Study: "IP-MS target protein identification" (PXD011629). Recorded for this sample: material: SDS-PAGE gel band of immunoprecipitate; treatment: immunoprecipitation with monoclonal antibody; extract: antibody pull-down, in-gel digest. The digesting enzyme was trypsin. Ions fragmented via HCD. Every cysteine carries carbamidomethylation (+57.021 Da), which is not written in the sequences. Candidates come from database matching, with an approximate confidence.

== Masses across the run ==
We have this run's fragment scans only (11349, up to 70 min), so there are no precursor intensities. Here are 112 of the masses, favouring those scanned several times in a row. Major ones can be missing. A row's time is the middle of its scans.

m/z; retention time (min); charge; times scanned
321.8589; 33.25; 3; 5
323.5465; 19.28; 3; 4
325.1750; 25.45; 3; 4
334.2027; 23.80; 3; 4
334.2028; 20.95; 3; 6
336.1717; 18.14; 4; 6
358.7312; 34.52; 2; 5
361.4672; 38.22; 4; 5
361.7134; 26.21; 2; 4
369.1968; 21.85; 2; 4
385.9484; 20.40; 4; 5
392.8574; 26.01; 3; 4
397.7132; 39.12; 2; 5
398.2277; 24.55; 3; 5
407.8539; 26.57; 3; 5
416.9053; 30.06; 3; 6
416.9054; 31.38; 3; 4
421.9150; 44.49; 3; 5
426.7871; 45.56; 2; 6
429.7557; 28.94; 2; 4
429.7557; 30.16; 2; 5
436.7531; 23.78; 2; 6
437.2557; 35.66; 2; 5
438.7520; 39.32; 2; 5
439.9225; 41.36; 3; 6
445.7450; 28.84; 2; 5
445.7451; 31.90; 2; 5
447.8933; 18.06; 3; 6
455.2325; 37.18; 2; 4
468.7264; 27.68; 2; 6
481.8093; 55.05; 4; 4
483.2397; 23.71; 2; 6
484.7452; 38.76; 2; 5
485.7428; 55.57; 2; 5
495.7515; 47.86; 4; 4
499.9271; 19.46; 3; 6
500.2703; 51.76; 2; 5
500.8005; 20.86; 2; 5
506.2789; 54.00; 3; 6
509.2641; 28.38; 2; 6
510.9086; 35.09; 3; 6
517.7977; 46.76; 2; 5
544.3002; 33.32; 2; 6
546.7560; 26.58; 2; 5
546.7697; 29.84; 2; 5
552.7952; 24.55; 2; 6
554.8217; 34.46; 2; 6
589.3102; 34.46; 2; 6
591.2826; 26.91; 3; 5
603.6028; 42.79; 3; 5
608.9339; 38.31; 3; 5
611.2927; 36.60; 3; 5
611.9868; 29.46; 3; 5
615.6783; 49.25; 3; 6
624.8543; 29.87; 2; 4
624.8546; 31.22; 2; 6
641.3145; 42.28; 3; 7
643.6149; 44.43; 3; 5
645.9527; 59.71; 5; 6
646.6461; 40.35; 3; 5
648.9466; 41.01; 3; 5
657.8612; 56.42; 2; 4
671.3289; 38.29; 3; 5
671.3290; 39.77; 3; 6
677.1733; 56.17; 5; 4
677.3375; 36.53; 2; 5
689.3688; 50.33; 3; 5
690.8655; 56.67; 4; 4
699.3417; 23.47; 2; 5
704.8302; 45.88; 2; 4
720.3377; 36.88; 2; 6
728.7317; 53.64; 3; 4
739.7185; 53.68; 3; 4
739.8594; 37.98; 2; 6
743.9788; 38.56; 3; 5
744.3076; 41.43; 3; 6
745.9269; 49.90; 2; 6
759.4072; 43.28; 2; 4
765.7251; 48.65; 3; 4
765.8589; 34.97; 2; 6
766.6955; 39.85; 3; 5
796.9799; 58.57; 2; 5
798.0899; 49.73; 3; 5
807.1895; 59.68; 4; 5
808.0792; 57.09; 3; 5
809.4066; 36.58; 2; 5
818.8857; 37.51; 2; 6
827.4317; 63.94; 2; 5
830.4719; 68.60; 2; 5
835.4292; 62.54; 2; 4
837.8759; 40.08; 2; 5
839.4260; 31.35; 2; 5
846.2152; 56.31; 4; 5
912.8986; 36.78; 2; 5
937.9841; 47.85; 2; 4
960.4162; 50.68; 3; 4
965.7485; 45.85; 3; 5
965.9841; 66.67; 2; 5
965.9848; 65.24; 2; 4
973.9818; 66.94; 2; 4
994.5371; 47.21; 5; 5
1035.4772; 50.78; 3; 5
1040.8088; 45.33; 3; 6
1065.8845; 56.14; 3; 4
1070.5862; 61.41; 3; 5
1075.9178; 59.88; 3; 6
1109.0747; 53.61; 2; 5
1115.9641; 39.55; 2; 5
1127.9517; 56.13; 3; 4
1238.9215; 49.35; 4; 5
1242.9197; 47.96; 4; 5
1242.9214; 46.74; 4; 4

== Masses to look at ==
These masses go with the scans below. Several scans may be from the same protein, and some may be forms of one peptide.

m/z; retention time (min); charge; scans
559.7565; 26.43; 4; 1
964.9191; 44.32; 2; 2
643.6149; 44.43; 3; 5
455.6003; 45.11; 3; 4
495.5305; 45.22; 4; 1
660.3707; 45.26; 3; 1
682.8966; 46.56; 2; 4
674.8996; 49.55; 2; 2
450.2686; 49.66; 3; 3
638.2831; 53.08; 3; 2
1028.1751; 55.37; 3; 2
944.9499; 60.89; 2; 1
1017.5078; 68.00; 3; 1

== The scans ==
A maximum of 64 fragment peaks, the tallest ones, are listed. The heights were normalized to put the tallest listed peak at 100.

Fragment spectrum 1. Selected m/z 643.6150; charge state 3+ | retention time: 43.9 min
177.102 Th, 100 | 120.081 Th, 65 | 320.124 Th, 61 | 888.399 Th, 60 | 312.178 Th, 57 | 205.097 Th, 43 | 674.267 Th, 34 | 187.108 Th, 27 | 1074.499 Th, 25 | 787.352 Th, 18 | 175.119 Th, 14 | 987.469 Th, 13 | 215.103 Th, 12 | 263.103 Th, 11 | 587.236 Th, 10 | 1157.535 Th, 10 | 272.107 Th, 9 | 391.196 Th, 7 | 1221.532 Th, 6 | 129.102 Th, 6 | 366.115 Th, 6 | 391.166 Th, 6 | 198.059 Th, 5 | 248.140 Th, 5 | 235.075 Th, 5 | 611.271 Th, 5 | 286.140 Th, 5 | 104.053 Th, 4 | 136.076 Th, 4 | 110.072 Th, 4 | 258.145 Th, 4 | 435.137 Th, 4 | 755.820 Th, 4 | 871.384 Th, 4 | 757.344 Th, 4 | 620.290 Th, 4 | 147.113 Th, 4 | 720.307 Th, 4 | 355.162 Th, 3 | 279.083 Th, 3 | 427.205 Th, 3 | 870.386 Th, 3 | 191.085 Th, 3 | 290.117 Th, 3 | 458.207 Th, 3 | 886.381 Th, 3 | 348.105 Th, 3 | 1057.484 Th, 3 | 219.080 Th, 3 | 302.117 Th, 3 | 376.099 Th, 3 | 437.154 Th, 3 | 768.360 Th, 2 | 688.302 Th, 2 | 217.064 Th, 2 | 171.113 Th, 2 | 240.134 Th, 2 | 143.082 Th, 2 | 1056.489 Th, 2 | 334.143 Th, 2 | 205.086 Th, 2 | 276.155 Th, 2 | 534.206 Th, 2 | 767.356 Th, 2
Possible identities:
1. GFDVASMM[+15.9949]SVTLSCDHR: 98%
Assignments:
177.102 Th, 100 a2 | 120.081 Th, 65 imm(F) | 320.124 Th, 61 b3 | 888.399 Th, 60 y7 | 312.178 Th, 57 y2 | 205.097 Th, 43 b2 | 674.267 Th, 34 y5 | 187.108 Th, 27 SV internal | 1074.499 Th, 25 y9 | 787.352 Th, 18 y6 | 175.119 Th, 14 y1 | 987.469 Th, 13 y8 | 215.103 Th, 12 DV internal | 263.103 Th, 11 FD internal | 587.236 Th, 10 y4 | 1157.535 Th, 10 y10-64 | 272.107 Th, 9 ASM-18 internal | 391.196 Th, 7 unknown | 1221.532 Th, 6 y10 | 129.102 Th, 6 unknown | 366.115 Th, 6 SMM[+15.9949] internal | 391.166 Th, 6 unknown | 198.059 Th, 5 unknown | 248.140 Th, 5 unknown | 235.075 Th, 5 M[+15.9949]S internal | 611.271 Th, 5 y10(2+) | 286.140 Th, 5 DVA internal | 104.053 Th, 4 imm(M) | 136.076 Th, 4 unknown | 110.072 Th, 4 imm(H) | 258.145 Th, 4 VAS internal | 435.137 Th, 4 unknown | 755.820 Th, 4 y13(2+) | 871.384 Th, 4 unknown | 757.344 Th, 4 unknown | 620.290 Th, 4 unknown | 147.113 Th, 4 unknown | 720.307 Th, 4 y12(2+) | 355.162 Th, 3 unknown | 279.083 Th, 3 MM[+15.9949] internal | 427.205 Th, 3 y3 | 870.386 Th, 3 y7-18 | 191.085 Th, 3 SM-28 internal | 290.117 Th, 3 ASM internal | 458.207 Th, 3 unknown | 886.381 Th, 3 unknown | 348.105 Th, 3 SMM[+15.9949]-18 internal | 1057.484 Th, 3 unknown | 219.080 Th, 3 SM internal | 302.117 Th, 3 b3-18 | 376.099 Th, 3 unknown | 437.154 Th, 3 ASMM[+15.9949] internal | 768.360 Th, 2 unknown | 688.302 Th, 2 unknown | 217.064 Th, 2 M[+15.9949]S-18 internal | 171.113 Th, 2 VA internal | 240.134 Th, 2 VAS-18 internal | 143.082 Th, 2 unknown | 1056.489 Th, 2 y9-18 | 334.143 Th, 2 M[+15.9949]SV internal | 205.086 Th, 2 unknown | 276.155 Th, 2 unknown | 534.206 Th, 2 unknown | 767.356 Th, 2 unknown

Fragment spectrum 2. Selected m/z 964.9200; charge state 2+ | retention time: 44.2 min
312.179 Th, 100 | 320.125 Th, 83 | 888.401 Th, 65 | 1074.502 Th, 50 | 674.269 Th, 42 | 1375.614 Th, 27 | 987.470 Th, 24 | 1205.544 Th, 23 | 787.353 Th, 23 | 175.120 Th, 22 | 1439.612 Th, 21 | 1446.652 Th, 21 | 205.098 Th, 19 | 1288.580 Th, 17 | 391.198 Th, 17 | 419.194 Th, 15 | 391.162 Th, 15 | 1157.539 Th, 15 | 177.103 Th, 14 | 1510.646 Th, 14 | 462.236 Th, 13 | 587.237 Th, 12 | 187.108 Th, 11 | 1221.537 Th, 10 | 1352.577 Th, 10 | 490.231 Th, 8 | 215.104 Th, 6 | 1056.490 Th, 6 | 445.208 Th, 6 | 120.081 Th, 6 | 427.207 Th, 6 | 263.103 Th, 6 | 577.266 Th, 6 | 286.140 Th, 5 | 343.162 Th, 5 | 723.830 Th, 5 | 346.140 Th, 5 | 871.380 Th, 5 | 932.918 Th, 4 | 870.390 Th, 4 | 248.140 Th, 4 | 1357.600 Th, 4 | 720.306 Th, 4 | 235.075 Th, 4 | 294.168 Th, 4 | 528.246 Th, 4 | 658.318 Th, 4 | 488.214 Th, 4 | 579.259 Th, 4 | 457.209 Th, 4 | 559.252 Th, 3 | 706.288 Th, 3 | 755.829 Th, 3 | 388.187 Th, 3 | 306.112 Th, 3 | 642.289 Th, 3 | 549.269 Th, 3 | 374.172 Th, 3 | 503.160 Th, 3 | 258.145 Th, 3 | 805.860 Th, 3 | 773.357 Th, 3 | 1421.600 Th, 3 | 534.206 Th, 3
The same neutral mass as scan 1, at another charge and at about the same time. A modification may sit on another residue here, which would move the fragments between the two sites. The peaks in common include that scan's y4, y5, y6, y7, y8, y9, y12(2+) and y13(2+).
Possible identities:
1. GFDVASM[+15.9949]MSVTLSCDHR: 95%
Assignments:
312.179 Th, 100 y2 | 320.125 Th, 83 b3 | 888.401 Th, 65 y7 | 1074.502 Th, 50 y9 | 674.269 Th, 42 y5 | 1375.614 Th, 27 y12-64 | 987.470 Th, 24 y8 | 1205.544 Th, 23 y10 | 787.353 Th, 23 y6 | 175.120 Th, 22 y1 | 1439.612 Th, 21 y12 | 1446.652 Th, 21 y13-64 | 205.098 Th, 19 b2 | 1288.580 Th, 17 y11-64 | 391.198 Th, 17 a4 | 419.194 Th, 15 b4 | 391.162 Th, 15 unknown | 1157.539 Th, 15 unknown | 177.103 Th, 14 a2 | 1510.646 Th, 14 y13 | 462.236 Th, 13 a5 | 587.237 Th, 12 y4 | 187.108 Th, 11 SV internal | 1221.537 Th, 10 unknown | 1352.577 Th, 10 y11 | 490.231 Th, 8 b5 | 215.104 Th, 6 DV internal | 1056.490 Th, 6 y9-18 | 445.208 Th, 6 unknown | 120.081 Th, 6 imm(F) | 427.207 Th, 6 y3 | 263.103 Th, 6 FD internal | 577.266 Th, 6 b6 | 286.140 Th, 5 DVA internal | 343.162 Th, 5 unknown | 723.830 Th, 5 y13-64(2+) | 346.140 Th, 5 unknown | 871.380 Th, 5 y7-17 | 932.918 Th, 4 prec-64(2+) | 870.390 Th, 4 y7-18 | 248.140 Th, 4 unknown | 1357.600 Th, 4 unknown | 720.306 Th, 4 y12(2+) | 235.075 Th, 4 SM[+15.9949] internal | 294.168 Th, 4 y2-18 | 528.246 Th, 4 unknown | 658.318 Th, 4 unknown | 488.214 Th, 4 unknown | 579.259 Th, 4 unknown | 457.209 Th, 4 unknown | 559.252 Th, 3 b6-18 | 706.288 Th, 3 b7-18 | 755.829 Th, 3 y13(2+) | 388.187 Th, 3 unknown | 306.112 Th, 3 ASM[+15.9949] internal | 642.289 Th, 3 unknown | 549.269 Th, 3 a6 | 374.172 Th, 3 unknown | 503.160 Th, 3 unknown | 258.145 Th, 3 VAS internal | 805.860 Th, 3 unknown | 773.357 Th, 3 unknown | 1421.600 Th, 3 y12-18 | 534.206 Th, 3 unknown

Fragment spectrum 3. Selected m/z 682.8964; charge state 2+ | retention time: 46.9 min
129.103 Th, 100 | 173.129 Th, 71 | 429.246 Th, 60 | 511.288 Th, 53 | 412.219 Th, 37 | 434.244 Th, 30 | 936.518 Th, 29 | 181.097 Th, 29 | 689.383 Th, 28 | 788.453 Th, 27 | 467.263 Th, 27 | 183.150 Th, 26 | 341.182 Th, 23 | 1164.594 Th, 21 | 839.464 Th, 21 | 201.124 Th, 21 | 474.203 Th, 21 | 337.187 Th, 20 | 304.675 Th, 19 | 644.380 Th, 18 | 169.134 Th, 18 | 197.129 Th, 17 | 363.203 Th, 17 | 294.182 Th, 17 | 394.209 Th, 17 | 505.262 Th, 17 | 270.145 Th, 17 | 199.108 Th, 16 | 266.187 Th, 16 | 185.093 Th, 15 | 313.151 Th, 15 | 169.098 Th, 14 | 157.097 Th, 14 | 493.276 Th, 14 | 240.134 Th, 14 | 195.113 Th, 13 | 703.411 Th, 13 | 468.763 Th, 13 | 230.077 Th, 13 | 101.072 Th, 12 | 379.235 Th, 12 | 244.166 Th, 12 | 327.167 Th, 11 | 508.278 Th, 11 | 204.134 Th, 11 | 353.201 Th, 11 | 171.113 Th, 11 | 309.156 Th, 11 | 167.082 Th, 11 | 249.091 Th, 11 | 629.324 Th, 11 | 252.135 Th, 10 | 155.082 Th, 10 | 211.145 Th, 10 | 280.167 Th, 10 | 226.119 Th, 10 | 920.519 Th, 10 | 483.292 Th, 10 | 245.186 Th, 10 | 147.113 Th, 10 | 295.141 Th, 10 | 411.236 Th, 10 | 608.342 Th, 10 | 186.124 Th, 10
Possible identities:
1. KYLEKPITM[+15.9949]LL: 90%
Assignments:
129.103 Th, 100 unknown | 173.129 Th, 71 unknown | 429.246 Th, 60 unknown | 511.288 Th, 53 unknown | 412.219 Th, 37 unknown | 434.244 Th, 30 unknown | 936.518 Th, 29 unknown | 181.097 Th, 29 unknown | 689.383 Th, 28 unknown | 788.453 Th, 27 unknown | 467.263 Th, 27 unknown | 183.150 Th, 26 unknown | 341.182 Th, 23 unknown | 1164.594 Th, 21 unknown | 839.464 Th, 21 unknown | 201.124 Th, 21 unknown | 474.203 Th, 21 unknown | 337.187 Th, 20 unknown | 304.675 Th, 19 unknown | 644.380 Th, 18 b5-18 | 169.134 Th, 18 unknown | 197.129 Th, 17 unknown | 363.203 Th, 17 unknown | 294.182 Th, 17 unknown | 394.209 Th, 17 unknown | 505.262 Th, 17 unknown | 270.145 Th, 17 unknown | 199.108 Th, 16 unknown | 266.187 Th, 16 unknown | 185.093 Th, 15 unknown | 313.151 Th, 15 unknown | 169.098 Th, 14 unknown | 157.097 Th, 14 unknown | 493.276 Th, 14 y4 | 240.134 Th, 14 unknown | 195.113 Th, 13 unknown | 703.411 Th, 13 y6 | 468.763 Th, 13 unknown | 230.077 Th, 13 unknown | 101.072 Th, 12 unknown | 379.235 Th, 12 unknown | 244.166 Th, 12 unknown | 327.167 Th, 11 unknown | 508.278 Th, 11 unknown | 204.134 Th, 11 unknown | 353.201 Th, 11 unknown | 171.113 Th, 11 unknown | 309.156 Th, 11 unknown | 167.082 Th, 11 unknown | 249.091 Th, 11 unknown | 629.324 Th, 11 unknown | 252.135 Th, 10 unknown | 155.082 Th, 10 unknown | 211.145 Th, 10 unknown | 280.167 Th, 10 unknown | 226.119 Th, 10 unknown | 920.519 Th, 10 unknown | 483.292 Th, 10 unknown | 245.186 Th, 10 y2 | 147.113 Th, 10 unknown | 295.141 Th, 10 unknown | 411.236 Th, 10 unknown | 608.342 Th, 10 b10-18(2+) | 186.124 Th, 10 unknown

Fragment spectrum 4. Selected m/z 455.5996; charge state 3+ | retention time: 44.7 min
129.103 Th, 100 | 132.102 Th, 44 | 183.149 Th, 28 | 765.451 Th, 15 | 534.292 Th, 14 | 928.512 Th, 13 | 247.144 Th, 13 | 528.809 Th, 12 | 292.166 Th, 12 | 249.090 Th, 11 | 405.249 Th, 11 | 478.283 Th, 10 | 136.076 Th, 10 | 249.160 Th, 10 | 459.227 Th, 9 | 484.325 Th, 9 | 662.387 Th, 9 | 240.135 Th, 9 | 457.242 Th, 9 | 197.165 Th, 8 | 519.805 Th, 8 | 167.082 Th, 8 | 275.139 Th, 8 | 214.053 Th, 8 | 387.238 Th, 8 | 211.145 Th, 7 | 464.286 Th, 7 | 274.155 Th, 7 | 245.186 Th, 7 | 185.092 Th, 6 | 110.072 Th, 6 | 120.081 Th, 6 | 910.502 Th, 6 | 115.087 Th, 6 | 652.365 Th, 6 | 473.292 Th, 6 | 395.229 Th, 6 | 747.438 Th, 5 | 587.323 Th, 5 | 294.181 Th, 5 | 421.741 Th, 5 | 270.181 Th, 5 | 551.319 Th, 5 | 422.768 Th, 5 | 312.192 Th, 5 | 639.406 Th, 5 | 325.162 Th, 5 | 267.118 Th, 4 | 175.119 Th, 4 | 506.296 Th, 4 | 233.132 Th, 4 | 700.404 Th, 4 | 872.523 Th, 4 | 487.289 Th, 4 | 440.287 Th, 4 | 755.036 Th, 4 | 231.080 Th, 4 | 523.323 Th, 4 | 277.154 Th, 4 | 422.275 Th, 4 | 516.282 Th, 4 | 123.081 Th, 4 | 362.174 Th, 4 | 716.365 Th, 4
Possible identities:
1. KYLEKPITM[+15.9949]LL: 99%
Assignments:
129.103 Th, 100 unknown | 132.102 Th, 44 y1 | 183.149 Th, 28 unknown | 765.451 Th, 15 unknown | 534.292 Th, 14 b4 | 928.512 Th, 13 unknown | 247.144 Th, 13 unknown | 528.809 Th, 12 y9-17(2+) | 292.166 Th, 12 b2 | 249.090 Th, 11 unknown | 405.249 Th, 11 b3 | 478.283 Th, 10 b8-18(2+) | 136.076 Th, 10 imm(Y) | 249.160 Th, 10 unknown | 459.227 Th, 9 PITM[+15.9949] internal | 484.325 Th, 9 unknown | 662.387 Th, 9 b5 | 240.135 Th, 9 unknown | 457.242 Th, 9 unknown | 197.165 Th, 8 unknown | 519.805 Th, 8 unknown | 167.082 Th, 8 unknown | 275.139 Th, 8 b2-17 | 214.053 Th, 8 unknown | 387.238 Th, 8 b3-18 | 211.145 Th, 7 unknown | 464.286 Th, 7 unknown | 274.155 Th, 7 b2-18 | 245.186 Th, 7 y2 | 185.092 Th, 6 unknown | 110.072 Th, 6 unknown | 120.081 Th, 6 unknown | 910.502 Th, 6 unknown | 115.087 Th, 6 unknown | 652.365 Th, 6 unknown | 473.292 Th, 6 unknown | 395.229 Th, 6 unknown | 747.438 Th, 5 unknown | 587.323 Th, 5 unknown | 294.181 Th, 5 PIT-18 internal | 421.741 Th, 5 unknown | 270.181 Th, 5 unknown | 551.319 Th, 5 unknown | 422.768 Th, 5 unknown | 312.192 Th, 5 PIT internal | 639.406 Th, 5 y6-64 | 325.162 Th, 5 unknown | 267.118 Th, 4 unknown | 175.119 Th, 4 unknown | 506.296 Th, 4 a4 | 233.132 Th, 4 unknown | 700.404 Th, 4 unknown | 872.523 Th, 4 b7 | 487.289 Th, 4 b8(2+) | 440.287 Th, 4 KPIT internal | 755.036 Th, 4 unknown | 231.080 Th, 4 unknown | 523.323 Th, 4 unknown | 277.154 Th, 4 unknown | 422.275 Th, 4 unknown | 516.282 Th, 4 b4-18 | 123.081 Th, 4 unknown | 362.174 Th, 4 ITM[+15.9949] internal | 716.365 Th, 4 unknown

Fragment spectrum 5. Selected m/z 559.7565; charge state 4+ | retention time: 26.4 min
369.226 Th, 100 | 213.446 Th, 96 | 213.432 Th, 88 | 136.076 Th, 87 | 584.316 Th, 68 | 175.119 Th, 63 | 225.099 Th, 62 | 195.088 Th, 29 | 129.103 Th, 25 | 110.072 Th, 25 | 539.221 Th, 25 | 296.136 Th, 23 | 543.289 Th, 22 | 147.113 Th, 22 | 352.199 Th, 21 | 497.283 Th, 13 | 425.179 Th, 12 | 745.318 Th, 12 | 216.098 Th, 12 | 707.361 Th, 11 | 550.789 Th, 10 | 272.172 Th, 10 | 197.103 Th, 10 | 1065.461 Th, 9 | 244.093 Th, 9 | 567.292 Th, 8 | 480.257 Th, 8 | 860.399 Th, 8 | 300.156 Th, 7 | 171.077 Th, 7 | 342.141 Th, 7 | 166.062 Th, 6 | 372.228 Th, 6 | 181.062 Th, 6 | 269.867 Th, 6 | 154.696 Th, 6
Possible identities:
1. SHAENPTASHVDNEYSQPPR: 99%
Assignments:
369.226 Th, 100 y3 | 213.446 Th, 96 unknown | 213.432 Th, 88 unknown | 136.076 Th, 87 imm(Y) | 584.316 Th, 68 y5 | 175.119 Th, 63 y1 | 225.099 Th, 62 b2 | 195.088 Th, 29 unknown | 129.103 Th, 25 unknown | 110.072 Th, 25 imm(H) | 539.221 Th, 25 b5 | 296.136 Th, 23 b3 | 543.289 Th, 22 unknown | 147.113 Th, 22 unknown | 352.199 Th, 21 y3-17 | 497.283 Th, 13 y4 | 425.179 Th, 12 b4 | 745.318 Th, 12 b14(2+) | 216.098 Th, 12 SQ internal | 707.361 Th, 11 unknown | 550.789 Th, 10 unknown | 272.172 Th, 10 y2 | 197.103 Th, 10 a2 | 1065.461 Th, 9 unknown | 244.093 Th, 9 EN internal | 567.292 Th, 8 y5-17 | 480.257 Th, 8 y4-17 | 860.399 Th, 8 unknown | 300.156 Th, 7 unknown | 171.077 Th, 7 unknown | 342.141 Th, 7 unknown | 166.062 Th, 6 unknown | 372.228 Th, 6 unknown | 181.062 Th, 6 unknown | 269.867 Th, 6 unknown | 154.696 Th, 6 unknown

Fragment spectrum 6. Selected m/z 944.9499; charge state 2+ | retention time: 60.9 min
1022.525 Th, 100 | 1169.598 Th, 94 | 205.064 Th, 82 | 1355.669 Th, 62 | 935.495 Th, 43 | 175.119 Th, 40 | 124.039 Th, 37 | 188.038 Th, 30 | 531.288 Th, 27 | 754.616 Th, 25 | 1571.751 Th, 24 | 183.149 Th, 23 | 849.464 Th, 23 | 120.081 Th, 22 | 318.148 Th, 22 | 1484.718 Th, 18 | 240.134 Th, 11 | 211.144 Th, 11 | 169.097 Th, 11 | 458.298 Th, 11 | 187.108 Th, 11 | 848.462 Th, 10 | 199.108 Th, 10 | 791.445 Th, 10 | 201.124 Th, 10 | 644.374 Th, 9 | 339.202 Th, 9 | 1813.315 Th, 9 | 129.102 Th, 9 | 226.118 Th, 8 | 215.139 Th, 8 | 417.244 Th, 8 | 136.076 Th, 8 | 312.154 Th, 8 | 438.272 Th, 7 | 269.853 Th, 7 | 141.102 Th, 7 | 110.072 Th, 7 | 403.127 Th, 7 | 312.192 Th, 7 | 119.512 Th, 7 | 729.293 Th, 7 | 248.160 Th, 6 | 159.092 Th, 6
Possible identities:
1. GM[+15.9949]LSEWFSSGFLNLER: 99%
Assignments:
1022.525 Th, 100 y9 | 1169.598 Th, 94 y10 | 205.064 Th, 82 b2 | 1355.669 Th, 62 y11 | 935.495 Th, 43 y8 | 175.119 Th, 40 y1 | 124.039 Th, 37 unknown | 188.038 Th, 30 unknown | 531.288 Th, 27 y4 | 754.616 Th, 25 unknown | 1571.751 Th, 24 y13 | 183.149 Th, 23 unknown | 849.464 Th, 23 unknown | 120.081 Th, 22 imm(F) | 318.148 Th, 22 b3 | 1484.718 Th, 18 y12 | 240.134 Th, 11 unknown | 211.144 Th, 11 unknown | 169.097 Th, 11 unknown | 458.298 Th, 11 unknown | 187.108 Th, 11 unknown | 848.462 Th, 10 y7 | 199.108 Th, 10 unknown | 791.445 Th, 10 y6 | 201.124 Th, 10 LS internal | 644.374 Th, 9 y5 | 339.202 Th, 9 unknown | 1813.315 Th, 9 unknown | 129.102 Th, 9 unknown | 226.118 Th, 8 unknown | 215.139 Th, 8 unknown | 417.244 Th, 8 y3 | 136.076 Th, 8 unknown | 312.154 Th, 8 unknown | 438.272 Th, 7 unknown | 269.853 Th, 7 unknown | 141.102 Th, 7 unknown | 110.072 Th, 7 unknown | 403.127 Th, 7 unknown | 312.192 Th, 7 unknown | 119.512 Th, 7 unknown | 729.293 Th, 7 unknown | 248.160 Th, 6 unknown | 159.092 Th, 6 imm(W)

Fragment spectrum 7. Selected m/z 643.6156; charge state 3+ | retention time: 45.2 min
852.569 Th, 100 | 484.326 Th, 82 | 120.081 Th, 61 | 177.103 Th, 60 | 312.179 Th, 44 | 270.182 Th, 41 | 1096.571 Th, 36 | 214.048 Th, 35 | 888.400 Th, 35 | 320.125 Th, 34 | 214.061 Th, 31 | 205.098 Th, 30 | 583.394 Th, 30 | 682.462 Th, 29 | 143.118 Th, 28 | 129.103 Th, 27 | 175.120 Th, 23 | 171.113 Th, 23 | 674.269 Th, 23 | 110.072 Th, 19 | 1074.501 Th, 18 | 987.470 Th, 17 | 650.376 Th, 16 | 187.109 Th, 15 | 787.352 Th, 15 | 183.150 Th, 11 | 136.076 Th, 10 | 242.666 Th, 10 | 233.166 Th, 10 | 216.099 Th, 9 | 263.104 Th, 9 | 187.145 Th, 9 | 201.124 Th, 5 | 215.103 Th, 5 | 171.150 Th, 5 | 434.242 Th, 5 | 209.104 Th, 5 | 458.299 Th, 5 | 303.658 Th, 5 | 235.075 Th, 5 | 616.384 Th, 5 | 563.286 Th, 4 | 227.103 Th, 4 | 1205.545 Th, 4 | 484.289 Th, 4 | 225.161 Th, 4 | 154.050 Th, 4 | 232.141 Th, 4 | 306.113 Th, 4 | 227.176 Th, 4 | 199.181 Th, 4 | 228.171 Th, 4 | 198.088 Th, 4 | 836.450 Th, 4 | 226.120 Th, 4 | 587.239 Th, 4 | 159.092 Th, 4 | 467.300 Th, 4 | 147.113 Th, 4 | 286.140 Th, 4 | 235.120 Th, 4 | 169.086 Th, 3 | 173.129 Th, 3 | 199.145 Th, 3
Same neutral mass as scan 2, at another charge. The peaks in common include that scan's y2, y4, y5, y6, y7, y8, y9 and y10.
Possible identities:
1. GFDVASM[+15.9949]MSVTLSCDHR: 95%
Assignments:
852.569 Th, 100 unknown | 484.326 Th, 82 unknown | 120.081 Th, 61 imm(F) | 177.103 Th, 60 a2 | 312.179 Th, 44 y2 | 270.182 Th, 41 unknown | 1096.571 Th, 36 unknown | 214.048 Th, 35 unknown | 888.400 Th, 35 y7 | 320.125 Th, 34 b3 | 214.061 Th, 31 unknown | 205.098 Th, 30 b2 | 583.394 Th, 30 unknown | 682.462 Th, 29 unknown | 143.118 Th, 28 unknown | 129.103 Th, 27 unknown | 175.120 Th, 23 y1 | 171.113 Th, 23 unknown | 674.269 Th, 23 y5 | 110.072 Th, 19 imm(H) | 1074.501 Th, 18 y9 | 987.470 Th, 17 y8 | 650.376 Th, 16 unknown | 187.109 Th, 15 unknown | 787.352 Th, 15 y6 | 183.150 Th, 11 unknown | 136.076 Th, 10 unknown | 242.666 Th, 10 unknown | 233.166 Th, 10 unknown | 216.099 Th, 9 unknown | 263.104 Th, 9 unknown | 187.145 Th, 9 unknown | 201.124 Th, 5 unknown | 215.103 Th, 5 unknown | 171.150 Th, 5 unknown | 434.242 Th, 5 unknown | 209.104 Th, 5 unknown | 458.299 Th, 5 unknown | 303.658 Th, 5 unknown | 235.075 Th, 5 unknown | 616.384 Th, 5 unknown | 563.286 Th, 4 unknown | 227.103 Th, 4 unknown | 1205.545 Th, 4 y10 | 484.289 Th, 4 unknown | 225.161 Th, 4 unknown | 154.050 Th, 4 unknown | 232.141 Th, 4 unknown | 306.113 Th, 4 ASM[+15.9949] internal | 227.176 Th, 4 unknown | 199.181 Th, 4 unknown | 228.171 Th, 4 unknown | 198.088 Th, 4 unknown | 836.450 Th, 4 unknown | 226.120 Th, 4 unknown | 587.239 Th, 4 y4 | 159.092 Th, 4 unknown | 467.300 Th, 4 unknown | 147.113 Th, 4 unknown | 286.140 Th, 4 DVA internal | 235.120 Th, 4 unknown | 169.086 Th, 3 unknown | 173.129 Th, 3 unknown | 199.145 Th, 3 unknown

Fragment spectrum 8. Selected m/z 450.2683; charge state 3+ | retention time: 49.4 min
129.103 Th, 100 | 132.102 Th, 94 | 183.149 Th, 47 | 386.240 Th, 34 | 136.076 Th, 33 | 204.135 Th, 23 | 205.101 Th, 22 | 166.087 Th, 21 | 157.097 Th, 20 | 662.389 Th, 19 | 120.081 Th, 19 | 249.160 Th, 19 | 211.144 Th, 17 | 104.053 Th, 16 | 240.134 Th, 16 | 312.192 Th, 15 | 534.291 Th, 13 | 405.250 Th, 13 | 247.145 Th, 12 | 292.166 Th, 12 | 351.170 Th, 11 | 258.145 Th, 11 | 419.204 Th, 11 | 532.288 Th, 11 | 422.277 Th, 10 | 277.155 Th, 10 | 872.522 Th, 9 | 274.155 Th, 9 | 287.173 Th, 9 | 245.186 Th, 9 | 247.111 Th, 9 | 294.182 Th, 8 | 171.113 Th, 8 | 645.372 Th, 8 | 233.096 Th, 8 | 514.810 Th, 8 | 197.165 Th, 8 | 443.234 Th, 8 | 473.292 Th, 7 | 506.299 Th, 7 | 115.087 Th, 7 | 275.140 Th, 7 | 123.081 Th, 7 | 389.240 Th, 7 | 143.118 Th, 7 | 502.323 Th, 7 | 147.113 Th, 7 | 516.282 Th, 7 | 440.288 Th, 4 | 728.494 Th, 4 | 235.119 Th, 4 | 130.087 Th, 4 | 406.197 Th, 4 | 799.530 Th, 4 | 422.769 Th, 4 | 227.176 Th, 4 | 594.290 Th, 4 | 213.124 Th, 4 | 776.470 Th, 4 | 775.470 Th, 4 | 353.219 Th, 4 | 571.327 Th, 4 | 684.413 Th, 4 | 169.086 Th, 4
Compared with scan 4, the neutral mass is about 15.99 Da lighter. Recurring here: that scan's b2, b3, b4, b5, b7, y1 and y2.
Possible identities:
1. KYLEKPITMLL: 99%
Assignments:
129.103 Th, 100 unknown | 132.102 Th, 94 y1 | 183.149 Th, 47 unknown | 386.240 Th, 34 unknown | 136.076 Th, 33 imm(Y) | 204.135 Th, 23 unknown | 205.101 Th, 22 unknown | 166.087 Th, 21 unknown | 157.097 Th, 20 unknown | 662.389 Th, 19 b5 | 120.081 Th, 19 unknown | 249.160 Th, 19 unknown | 211.144 Th, 17 unknown | 104.053 Th, 16 imm(M) | 240.134 Th, 16 unknown | 312.192 Th, 15 PIT internal | 534.291 Th, 13 b4 | 405.250 Th, 13 b3 | 247.145 Th, 12 unknown | 292.166 Th, 12 b2 | 351.170 Th, 11 unknown | 258.145 Th, 11 unknown | 419.204 Th, 11 unknown | 532.288 Th, 11 unknown | 422.277 Th, 10 unknown | 277.155 Th, 10 unknown | 872.522 Th, 9 b7 | 274.155 Th, 9 b2-18 | 287.173 Th, 9 unknown | 245.186 Th, 9 y2 | 247.111 Th, 9 unknown | 294.182 Th, 8 PIT-18 internal | 171.113 Th, 8 unknown | 645.372 Th, 8 unknown | 233.096 Th, 8 unknown | 514.810 Th, 8 unknown | 197.165 Th, 8 unknown | 443.234 Th, 8 PITM internal | 473.292 Th, 7 unknown | 506.299 Th, 7 a4 | 115.087 Th, 7 unknown | 275.140 Th, 7 b2-17 | 123.081 Th, 7 unknown | 389.240 Th, 7 unknown | 143.118 Th, 7 unknown | 502.323 Th, 7 unknown | 147.113 Th, 7 unknown | 516.282 Th, 7 b4-18 | 440.288 Th, 4 KPIT internal | 728.494 Th, 4 unknown | 235.119 Th, 4 unknown | 130.087 Th, 4 unknown | 406.197 Th, 4 YLE internal | 799.530 Th, 4 unknown | 422.769 Th, 4 unknown | 227.176 Th, 4 y2-18 | 594.290 Th, 4 unknown | 213.124 Th, 4 unknown | 776.470 Th, 4 unknown | 775.470 Th, 4 unknown | 353.219 Th, 4 unknown | 571.327 Th, 4 unknown | 684.413 Th, 4 unknown | 169.086 Th, 4 unknown

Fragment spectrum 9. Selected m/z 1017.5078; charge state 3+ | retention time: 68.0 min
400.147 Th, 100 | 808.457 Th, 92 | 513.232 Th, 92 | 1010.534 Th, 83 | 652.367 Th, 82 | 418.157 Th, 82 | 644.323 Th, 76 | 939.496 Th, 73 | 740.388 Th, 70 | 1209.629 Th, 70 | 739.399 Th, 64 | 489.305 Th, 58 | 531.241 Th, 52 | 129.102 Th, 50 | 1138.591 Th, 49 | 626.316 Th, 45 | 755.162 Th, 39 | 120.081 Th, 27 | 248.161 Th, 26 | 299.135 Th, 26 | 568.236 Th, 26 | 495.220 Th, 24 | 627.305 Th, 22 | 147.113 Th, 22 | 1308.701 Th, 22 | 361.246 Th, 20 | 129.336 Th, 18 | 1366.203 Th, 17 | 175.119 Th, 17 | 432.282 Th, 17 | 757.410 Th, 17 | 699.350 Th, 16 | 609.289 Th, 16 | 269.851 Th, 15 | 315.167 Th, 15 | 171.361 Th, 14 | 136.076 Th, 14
Possible identities:
1. DSNTILLPSNPGDVTSMVAQAMGVYGALTK: 99%
Assignments:
400.147 Th, 100 b4-18 | 808.457 Th, 92 y8 | 513.232 Th, 92 b5-18 | 1010.534 Th, 83 y10 | 652.367 Th, 82 y6 | 418.157 Th, 82 b4 | 644.323 Th, 76 b6 | 939.496 Th, 73 y9 | 740.388 Th, 70 b7-17 | 1209.629 Th, 70 unknown | 739.399 Th, 64 b7-18 | 489.305 Th, 58 y5 | 531.241 Th, 52 b5 | 129.102 Th, 50 y1-18 | 1138.591 Th, 49 y11 | 626.316 Th, 45 b6-18 | 755.162 Th, 39 unknown | 120.081 Th, 27 unknown | 248.161 Th, 26 y2 | 299.135 Th, 26 PSN internal | 568.236 Th, 26 PSNPGD internal | 495.220 Th, 24 unknown | 627.305 Th, 22 unknown | 147.113 Th, 22 y1 | 1308.701 Th, 22 y13 | 361.246 Th, 20 y3 | 129.336 Th, 18 unknown | 1366.203 Th, 17 unknown | 175.119 Th, 17 unknown | 432.282 Th, 17 y4 | 757.410 Th, 17 b7 | 699.350 Th, 16 unknown | 609.289 Th, 16 unknown | 269.851 Th, 15 unknown | 315.167 Th, 15 unknown | 171.361 Th, 14 unknown | 136.076 Th, 14 imm(Y)

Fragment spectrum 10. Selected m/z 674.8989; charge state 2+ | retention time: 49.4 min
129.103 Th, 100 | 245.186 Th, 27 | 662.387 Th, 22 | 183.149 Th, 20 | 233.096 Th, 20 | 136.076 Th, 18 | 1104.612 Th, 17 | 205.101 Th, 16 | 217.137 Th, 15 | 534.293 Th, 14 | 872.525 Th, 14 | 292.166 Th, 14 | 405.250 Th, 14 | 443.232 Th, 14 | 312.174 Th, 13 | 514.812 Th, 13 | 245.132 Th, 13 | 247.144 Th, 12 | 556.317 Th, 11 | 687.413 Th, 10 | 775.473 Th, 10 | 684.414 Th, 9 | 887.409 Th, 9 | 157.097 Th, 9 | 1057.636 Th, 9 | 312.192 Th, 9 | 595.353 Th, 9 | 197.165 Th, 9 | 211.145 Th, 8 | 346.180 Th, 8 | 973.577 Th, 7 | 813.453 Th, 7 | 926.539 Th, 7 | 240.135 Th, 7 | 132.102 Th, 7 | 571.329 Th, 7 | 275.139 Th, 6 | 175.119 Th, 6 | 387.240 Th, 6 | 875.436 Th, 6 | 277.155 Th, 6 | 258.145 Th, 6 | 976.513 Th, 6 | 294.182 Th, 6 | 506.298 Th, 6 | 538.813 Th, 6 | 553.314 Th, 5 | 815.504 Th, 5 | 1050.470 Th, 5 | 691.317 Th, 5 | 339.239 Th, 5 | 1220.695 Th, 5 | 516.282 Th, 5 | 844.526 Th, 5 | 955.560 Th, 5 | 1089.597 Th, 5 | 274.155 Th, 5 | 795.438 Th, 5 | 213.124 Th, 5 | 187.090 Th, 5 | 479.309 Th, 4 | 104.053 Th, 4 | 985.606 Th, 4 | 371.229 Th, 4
Same neutral mass as scan 8, at another charge and at about the same time. Recurring here: scan 8's b2, b3, b4, b5, b7, y1 and y2.
Possible identities:
1. KYLEKPITMLL: 99%
Assignments:
129.103 Th, 100 unknown | 245.186 Th, 27 y2 | 662.387 Th, 22 b5 | 183.149 Th, 20 unknown | 233.096 Th, 20 unknown | 136.076 Th, 18 imm(Y) | 1104.612 Th, 17 b9 | 205.101 Th, 16 unknown | 217.137 Th, 15 unknown | 534.293 Th, 14 b4 | 872.525 Th, 14 b7 | 292.166 Th, 14 b2 | 405.250 Th, 14 b3 | 443.232 Th, 14 PITM internal | 312.174 Th, 13 unknown | 514.812 Th, 13 unknown | 245.132 Th, 13 unknown | 247.144 Th, 12 unknown | 556.317 Th, 11 PITML internal | 687.413 Th, 10 y6 | 775.473 Th, 10 unknown | 684.414 Th, 9 unknown | 887.409 Th, 9 unknown | 157.097 Th, 9 unknown | 1057.636 Th, 9 y9 | 312.192 Th, 9 PIT internal | 595.353 Th, 9 unknown | 197.165 Th, 9 unknown | 211.145 Th, 8 unknown | 346.180 Th, 8 ITM internal | 973.577 Th, 7 b8 | 813.453 Th, 7 unknown | 926.539 Th, 7 y8-18 | 240.135 Th, 7 unknown | 132.102 Th, 7 y1 | 571.329 Th, 7 unknown | 275.139 Th, 6 b2-17 | 175.119 Th, 6 unknown | 387.240 Th, 6 b3-18 | 875.436 Th, 6 unknown | 277.155 Th, 6 unknown | 258.145 Th, 6 unknown | 976.513 Th, 6 unknown | 294.182 Th, 6 PIT-18 internal | 506.298 Th, 6 a4 | 538.813 Th, 6 unknown | 553.314 Th, 5 unknown | 815.504 Th, 5 y7 | 1050.470 Th, 5 unknown | 691.317 Th, 5 unknown | 339.239 Th, 5 KPI internal | 1220.695 Th, 5 y10 | 516.282 Th, 5 b4-18 | 844.526 Th, 5 a7 | 955.560 Th, 5 b8-18 | 1089.597 Th, 5 unknown | 274.155 Th, 5 b2-18 | 795.438 Th, 5 unknown | 213.124 Th, 5 unknown | 187.090 Th, 5 unknown | 479.309 Th, 4 unknown | 104.053 Th, 4 imm(M) | 985.606 Th, 4 unknown | 371.229 Th, 4 LEK internal

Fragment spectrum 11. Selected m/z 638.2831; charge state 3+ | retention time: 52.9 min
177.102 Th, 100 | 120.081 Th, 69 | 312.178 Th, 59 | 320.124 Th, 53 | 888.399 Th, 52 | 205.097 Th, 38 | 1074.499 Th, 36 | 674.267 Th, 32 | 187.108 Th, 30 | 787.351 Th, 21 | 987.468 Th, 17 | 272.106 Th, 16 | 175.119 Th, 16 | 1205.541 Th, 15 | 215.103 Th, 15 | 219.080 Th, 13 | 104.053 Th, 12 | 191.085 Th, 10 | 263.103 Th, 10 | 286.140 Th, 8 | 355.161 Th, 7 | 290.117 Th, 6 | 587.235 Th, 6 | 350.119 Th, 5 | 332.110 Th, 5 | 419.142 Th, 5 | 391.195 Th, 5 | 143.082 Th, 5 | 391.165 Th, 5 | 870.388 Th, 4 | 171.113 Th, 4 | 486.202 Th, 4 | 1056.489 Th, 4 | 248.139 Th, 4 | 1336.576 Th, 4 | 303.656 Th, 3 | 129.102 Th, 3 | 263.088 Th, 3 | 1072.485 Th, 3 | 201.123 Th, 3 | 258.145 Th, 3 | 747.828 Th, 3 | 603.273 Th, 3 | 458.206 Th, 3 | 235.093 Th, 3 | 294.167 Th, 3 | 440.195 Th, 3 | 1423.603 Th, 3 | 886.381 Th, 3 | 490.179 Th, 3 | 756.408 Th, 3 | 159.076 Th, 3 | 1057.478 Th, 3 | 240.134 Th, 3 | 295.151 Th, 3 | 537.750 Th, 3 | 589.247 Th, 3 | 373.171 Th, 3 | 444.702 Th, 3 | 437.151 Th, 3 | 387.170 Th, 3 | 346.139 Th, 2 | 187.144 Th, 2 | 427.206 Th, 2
Against scan 1, the neutral mass is about 16.00 Da lighter. Recurring here: scan 1's y2, y3, y4, y5, y6, y7, y8 and y9. Shifted by that mass, divided by the ion's charge: that scan's y10 to 1205.541, y10(2+) to 603.273, y13(2+) to 747.828.
Possible identities:
1. GFDVASMMSVTLSCDHR: 99%
Assignments:
177.102 Th, 100 a2 | 120.081 Th, 69 imm(F) | 312.178 Th, 59 y2 | 320.124 Th, 53 b3 | 888.399 Th, 52 y7 | 205.097 Th, 38 b2 | 1074.499 Th, 36 y9 | 674.267 Th, 32 y5 | 187.108 Th, 30 SV internal | 787.351 Th, 21 y6 | 987.468 Th, 17 y8 | 272.106 Th, 16 ASM-18 internal | 175.119 Th, 16 y1 | 1205.541 Th, 15 y10 | 215.103 Th, 15 DV internal | 219.080 Th, 13 SM internal | 104.053 Th, 12 imm(M) | 191.085 Th, 10 SM-28 internal | 263.103 Th, 10 FD internal | 286.140 Th, 8 DVA internal | 355.161 Th, 7 unknown | 290.117 Th, 6 ASM internal | 587.235 Th, 6 y4 | 350.119 Th, 5 SMM internal | 332.110 Th, 5 SMM-18 internal | 419.142 Th, 5 unknown | 391.195 Th, 5 unknown | 143.082 Th, 5 unknown | 391.165 Th, 5 unknown | 870.388 Th, 4 y7-18 | 171.113 Th, 4 VA internal | 486.202 Th, 4 unknown | 1056.489 Th, 4 y9-18 | 248.139 Th, 4 unknown | 1336.576 Th, 4 y11 | 303.656 Th, 3 unknown | 129.102 Th, 3 unknown | 263.088 Th, 3 MM internal | 1072.485 Th, 3 unknown | 201.123 Th, 3 VT internal | 258.145 Th, 3 VAS internal | 747.828 Th, 3 y13(2+) | 603.273 Th, 3 y10(2+) | 458.206 Th, 3 unknown | 235.093 Th, 3 MM-28 internal | 294.167 Th, 3 y2-18 | 440.195 Th, 3 unknown | 1423.603 Th, 3 y12 | 886.381 Th, 3 unknown | 490.179 Th, 3 unknown | 756.408 Th, 3 unknown | 159.076 Th, 3 AS internal | 1057.478 Th, 3 y9-17 | 240.134 Th, 3 VAS-18 internal | 295.151 Th, 3 y2-17 | 537.750 Th, 3 y9(2+) | 589.247 Th, 3 unknown | 373.171 Th, 3 DVAS internal | 444.702 Th, 3 y7(2+) | 437.151 Th, 3 SMMS internal | 387.170 Th, 3 unknown | 346.139 Th, 2 unknown | 187.144 Th, 2 unknown | 427.206 Th, 2 y3

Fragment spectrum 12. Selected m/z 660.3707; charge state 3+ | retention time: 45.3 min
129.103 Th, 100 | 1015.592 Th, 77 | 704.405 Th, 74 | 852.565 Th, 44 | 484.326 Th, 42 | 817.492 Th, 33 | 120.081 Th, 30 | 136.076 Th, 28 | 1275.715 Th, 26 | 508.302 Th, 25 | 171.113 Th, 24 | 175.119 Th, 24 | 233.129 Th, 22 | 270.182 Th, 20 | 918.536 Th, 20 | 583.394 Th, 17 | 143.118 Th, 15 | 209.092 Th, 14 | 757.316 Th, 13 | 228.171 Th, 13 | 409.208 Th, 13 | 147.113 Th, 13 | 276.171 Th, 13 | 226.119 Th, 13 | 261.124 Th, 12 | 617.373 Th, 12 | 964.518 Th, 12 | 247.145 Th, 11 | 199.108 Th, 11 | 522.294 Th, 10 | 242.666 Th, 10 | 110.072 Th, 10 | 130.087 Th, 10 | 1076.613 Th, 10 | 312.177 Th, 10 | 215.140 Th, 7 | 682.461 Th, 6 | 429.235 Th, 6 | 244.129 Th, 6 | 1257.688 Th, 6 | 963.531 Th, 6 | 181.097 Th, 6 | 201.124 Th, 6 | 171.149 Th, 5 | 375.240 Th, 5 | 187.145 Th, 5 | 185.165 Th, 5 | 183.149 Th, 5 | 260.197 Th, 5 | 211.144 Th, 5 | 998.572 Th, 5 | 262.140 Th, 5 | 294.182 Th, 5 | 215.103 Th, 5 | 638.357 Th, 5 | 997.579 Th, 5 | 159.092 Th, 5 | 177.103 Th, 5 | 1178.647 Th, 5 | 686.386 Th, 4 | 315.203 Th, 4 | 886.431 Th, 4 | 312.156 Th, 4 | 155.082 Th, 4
Possible identities:
1. FKVDLTPYPTISSINKR: 99%
Assignments:
129.103 Th, 100 unknown | 1015.592 Th, 77 y9 | 704.405 Th, 74 b6 | 852.565 Th, 44 unknown | 484.326 Th, 42 unknown | 817.492 Th, 33 y7 | 120.081 Th, 30 imm(F) | 136.076 Th, 28 imm(Y) | 1275.715 Th, 26 b11 | 508.302 Th, 25 y9(2+) | 171.113 Th, 24 TP-28 internal | 175.119 Th, 24 y1 | 233.129 Th, 22 PY-28 internal | 270.182 Th, 20 unknown | 918.536 Th, 20 y8 | 583.394 Th, 17 unknown | 143.118 Th, 15 unknown | 209.092 Th, 14 unknown | 757.316 Th, 13 unknown | 228.171 Th, 13 KV internal | 409.208 Th, 13 unknown | 147.113 Th, 13 unknown | 276.171 Th, 13 b2 | 226.119 Th, 13 unknown | 261.124 Th, 12 PY internal | 617.373 Th, 12 y5 | 964.518 Th, 12 b8 | 247.145 Th, 11 unknown | 199.108 Th, 11 TP internal | 522.294 Th, 10 unknown | 242.666 Th, 10 unknown | 110.072 Th, 10 unknown | 130.087 Th, 10 unknown | 1076.613 Th, 10 unknown | 312.177 Th, 10 unknown | 215.140 Th, 7 LT internal | 682.461 Th, 6 unknown | 429.235 Th, 6 VDLT internal | 244.129 Th, 6 unknown | 1257.688 Th, 6 b11-18 | 963.531 Th, 6 unknown | 181.097 Th, 6 TP-18 internal | 201.124 Th, 6 IS internal | 171.149 Th, 5 unknown | 375.240 Th, 5 b3 | 187.145 Th, 5 LT-28 internal | 185.165 Th, 5 unknown | 183.149 Th, 5 unknown | 260.197 Th, 5 unknown | 211.144 Th, 5 unknown | 998.572 Th, 5 y9-17 | 262.140 Th, 5 unknown | 294.182 Th, 5 unknown | 215.103 Th, 5 VD internal | 638.357 Th, 5 b11(2+) | 997.579 Th, 5 y9-18 | 159.092 Th, 5 unknown | 177.103 Th, 5 unknown | 1178.647 Th, 5 y10 | 686.386 Th, 4 b6-18 | 315.203 Th, 4 unknown | 886.431 Th, 4 unknown | 312.156 Th, 4 unknown | 155.082 Th, 4 unknown

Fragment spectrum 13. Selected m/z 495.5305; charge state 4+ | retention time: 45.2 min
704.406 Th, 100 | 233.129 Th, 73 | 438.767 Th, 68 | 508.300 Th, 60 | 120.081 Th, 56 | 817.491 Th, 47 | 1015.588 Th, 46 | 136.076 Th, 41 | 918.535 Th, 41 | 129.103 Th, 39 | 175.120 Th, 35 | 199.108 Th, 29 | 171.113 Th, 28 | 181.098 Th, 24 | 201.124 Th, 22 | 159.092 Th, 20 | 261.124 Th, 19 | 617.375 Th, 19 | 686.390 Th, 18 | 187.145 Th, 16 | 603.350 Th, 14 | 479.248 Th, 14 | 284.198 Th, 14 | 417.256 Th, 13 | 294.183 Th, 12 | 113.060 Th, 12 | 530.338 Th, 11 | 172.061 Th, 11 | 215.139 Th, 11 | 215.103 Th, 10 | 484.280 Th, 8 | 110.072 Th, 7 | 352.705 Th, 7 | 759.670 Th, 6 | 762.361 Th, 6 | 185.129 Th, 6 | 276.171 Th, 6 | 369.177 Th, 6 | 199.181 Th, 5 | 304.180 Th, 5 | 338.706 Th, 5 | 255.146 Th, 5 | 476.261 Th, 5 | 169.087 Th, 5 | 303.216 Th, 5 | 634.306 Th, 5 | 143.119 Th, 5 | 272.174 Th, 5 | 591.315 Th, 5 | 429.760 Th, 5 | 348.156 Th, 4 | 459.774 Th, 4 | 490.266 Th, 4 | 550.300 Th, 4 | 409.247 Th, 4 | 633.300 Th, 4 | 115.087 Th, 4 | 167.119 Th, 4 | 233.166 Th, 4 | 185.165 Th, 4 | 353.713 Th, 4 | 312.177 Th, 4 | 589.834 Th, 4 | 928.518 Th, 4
The same neutral mass as scan 12, in a different charge state and at about the same time. The peaks in common include scan 12's b2, b6, y1, y5, y7, y8, y9 and y9(2+).
Possible identities:
1. FKVDLTPYPTISSINKR: 99%
Assignments:
704.406 Th, 100 b6 | 233.129 Th, 73 PY-28 internal | 438.767 Th, 68 unknown | 508.300 Th, 60 y9(2+) | 120.081 Th, 56 imm(F) | 817.491 Th, 47 y7 | 1015.588 Th, 46 y9 | 136.076 Th, 41 imm(Y) | 918.535 Th, 41 y8 | 129.103 Th, 39 unknown | 175.120 Th, 35 y1 | 199.108 Th, 29 TP internal | 171.113 Th, 28 TP-28 internal | 181.098 Th, 24 TP-18 internal | 201.124 Th, 22 IS internal | 159.092 Th, 20 unknown | 261.124 Th, 19 PY internal | 617.375 Th, 19 y5 | 686.390 Th, 18 b6-18 | 187.145 Th, 16 LT-28 internal | 603.350 Th, 14 b5 | 479.248 Th, 14 unknown | 284.198 Th, 14 unknown | 417.256 Th, 13 y3 | 294.183 Th, 12 unknown | 113.060 Th, 12 unknown | 530.338 Th, 11 y4 | 172.061 Th, 11 unknown | 215.139 Th, 11 LT internal | 215.103 Th, 10 VD internal | 484.280 Th, 8 unknown | 110.072 Th, 7 unknown | 352.705 Th, 7 b6(2+) | 759.670 Th, 6 unknown | 762.361 Th, 6 unknown | 185.129 Th, 6 unknown | 276.171 Th, 6 b2 | 369.177 Th, 6 unknown | 199.181 Th, 5 unknown | 304.180 Th, 5 unknown | 338.706 Th, 5 unknown | 255.146 Th, 5 unknown | 476.261 Th, 5 unknown | 169.087 Th, 5 unknown | 303.216 Th, 5 y2 | 634.306 Th, 5 unknown | 143.119 Th, 5 unknown | 272.174 Th, 5 unknown | 591.315 Th, 5 unknown | 429.760 Th, 5 unknown | 348.156 Th, 4 unknown | 459.774 Th, 4 y8(2+) | 490.266 Th, 4 b4 | 550.300 Th, 4 unknown | 409.247 Th, 4 y7(2+) | 633.300 Th, 4 unknown | 115.087 Th, 4 unknown | 167.119 Th, 4 unknown | 233.166 Th, 4 unknown | 185.165 Th, 4 unknown | 353.713 Th, 4 unknown | 312.177 Th, 4 unknown | 589.834 Th, 4 y10(2+) | 928.518 Th, 4 unknown

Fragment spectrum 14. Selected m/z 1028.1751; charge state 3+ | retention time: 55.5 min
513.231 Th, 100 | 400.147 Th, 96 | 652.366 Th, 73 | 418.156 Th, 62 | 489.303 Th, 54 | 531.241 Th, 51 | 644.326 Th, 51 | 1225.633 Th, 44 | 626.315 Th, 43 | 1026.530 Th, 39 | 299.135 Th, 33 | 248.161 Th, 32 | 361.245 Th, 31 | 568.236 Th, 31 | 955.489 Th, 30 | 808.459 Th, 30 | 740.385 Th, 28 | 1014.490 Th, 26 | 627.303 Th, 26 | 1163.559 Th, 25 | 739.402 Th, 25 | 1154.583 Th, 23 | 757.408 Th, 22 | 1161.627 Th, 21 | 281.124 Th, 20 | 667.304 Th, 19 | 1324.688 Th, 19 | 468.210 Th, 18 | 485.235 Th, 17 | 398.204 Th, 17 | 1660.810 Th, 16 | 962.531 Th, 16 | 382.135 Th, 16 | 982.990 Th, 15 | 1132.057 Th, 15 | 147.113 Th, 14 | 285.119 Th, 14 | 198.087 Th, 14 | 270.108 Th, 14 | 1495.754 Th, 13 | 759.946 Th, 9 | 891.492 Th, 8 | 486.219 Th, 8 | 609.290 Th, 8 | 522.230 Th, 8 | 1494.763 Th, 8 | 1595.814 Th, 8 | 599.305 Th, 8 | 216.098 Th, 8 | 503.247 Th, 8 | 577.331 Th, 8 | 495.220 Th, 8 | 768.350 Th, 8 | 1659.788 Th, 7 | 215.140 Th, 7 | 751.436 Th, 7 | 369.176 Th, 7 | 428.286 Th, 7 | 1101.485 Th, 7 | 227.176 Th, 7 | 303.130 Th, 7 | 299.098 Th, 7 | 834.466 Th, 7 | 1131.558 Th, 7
Compared with scan 9, this peptide measures about 32.00 Da heavier. The peaks in common include that scan's b6, b7, y1, y2, y3, y5, y6 and y8.
Possible identities:
1. DSNTILLPSNPGDVTSM[+15.9949]VAQAM[+15.9949]GVYGALTK: 99%
Assignments:
513.231 Th, 100 b5-18 | 400.147 Th, 96 b4-18 | 652.366 Th, 73 y6 | 418.156 Th, 62 b4 | 489.303 Th, 54 y5 | 531.241 Th, 51 b5 | 644.326 Th, 51 b6 | 1225.633 Th, 44 y12 | 626.315 Th, 43 b6-18 | 1026.530 Th, 39 y10 | 299.135 Th, 33 PSN internal | 248.161 Th, 32 y2 | 361.245 Th, 31 y3 | 568.236 Th, 31 PSNPGD internal | 955.489 Th, 30 y9 | 808.459 Th, 30 y8 | 740.385 Th, 28 b7-17 | 1014.490 Th, 26 y20(2+) | 627.303 Th, 26 b6-17 | 1163.559 Th, 25 y23(2+) | 739.402 Th, 25 b7-18 | 1154.583 Th, 23 y11 | 757.408 Th, 22 b7 | 1161.627 Th, 21 y12-64 | 281.124 Th, 20 PSN-18 internal | 667.304 Th, 19 unknown | 1324.688 Th, 19 y13 | 468.210 Th, 18 unknown | 485.235 Th, 17 unknown | 398.204 Th, 17 unknown | 1660.810 Th, 16 unknown | 962.531 Th, 16 y10-64 | 382.135 Th, 16 unknown | 982.990 Th, 15 unknown | 1132.057 Th, 15 y23-64(2+) M+1 | 147.113 Th, 14 y1 | 285.119 Th, 14 SNT-18 internal | 198.087 Th, 14 NT-18 internal | 270.108 Th, 14 PGD internal | 1495.754 Th, 13 y15-64 M+1 | 759.946 Th, 9 unknown | 891.492 Th, 8 y9-64 | 486.219 Th, 8 unknown | 609.290 Th, 8 unknown | 522.230 Th, 8 unknown | 1494.763 Th, 8 y15-64 | 1595.814 Th, 8 y16-64 | 599.305 Th, 8 unknown | 216.098 Th, 8 NT internal | 503.247 Th, 8 a5 | 577.331 Th, 8 unknown | 495.220 Th, 8 unknown | 768.350 Th, 8 unknown | 1659.788 Th, 7 unknown | 215.140 Th, 7 TI internal | 751.436 Th, 7 y7 | 369.176 Th, 7 PGDV internal | 428.286 Th, 7 unknown | 1101.485 Th, 7 unknown | 227.176 Th, 7 IL internal | 303.130 Th, 7 SNT internal | 299.098 Th, 7 b3-18 | 834.466 Th, 7 unknown | 1131.558 Th, 7 y23-64(2+)

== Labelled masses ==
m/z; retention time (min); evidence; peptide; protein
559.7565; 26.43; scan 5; SHAENPTASHVDNEYSQPPR; CD5
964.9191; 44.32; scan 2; GFDVASM[+15.9949]MSVTLSCDHR; DLAT
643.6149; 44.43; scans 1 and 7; GFDVASMM[+15.9949]SVTLSCDHR; DLAT
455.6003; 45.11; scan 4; KYLEKPITM[+15.9949]LL; DLAT
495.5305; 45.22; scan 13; FKVDLTPYPTISSINKR; GSTZ1
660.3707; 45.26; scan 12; FKVDLTPYPTISSINKR; GSTZ1
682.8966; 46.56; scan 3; KYLEKPITM[+15.9949]LL; DLAT
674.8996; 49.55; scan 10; KYLEKPITMLL; DLAT
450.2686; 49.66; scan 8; KYLEKPITMLL; DLAT
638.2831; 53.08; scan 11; GFDVASMMSVTLSCDHR; DLAT
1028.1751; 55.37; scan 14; DSNTILLPSNPGDVTSM[+15.9949]VAQAM[+15.9949]GVYGALTK; STOML2
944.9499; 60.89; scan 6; GM[+15.9949]LSEWFSSGFLNLER; MLYCD
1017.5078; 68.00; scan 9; DSNTILLPSNPGDVTSMVAQAMGVYGALTK; STOML2

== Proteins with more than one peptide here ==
- Scans 1, 2, 3, 4, 7, 8, 10 and 11: 2 peptides of Dihydrolipoyllysine-residue acetyltransferase component of pyruvate dehydrogenase complex, mitochondrial (DLAT, P10515, Homo sapiens). These scans cover residues 605-621 and 637-647 of its 647 residues.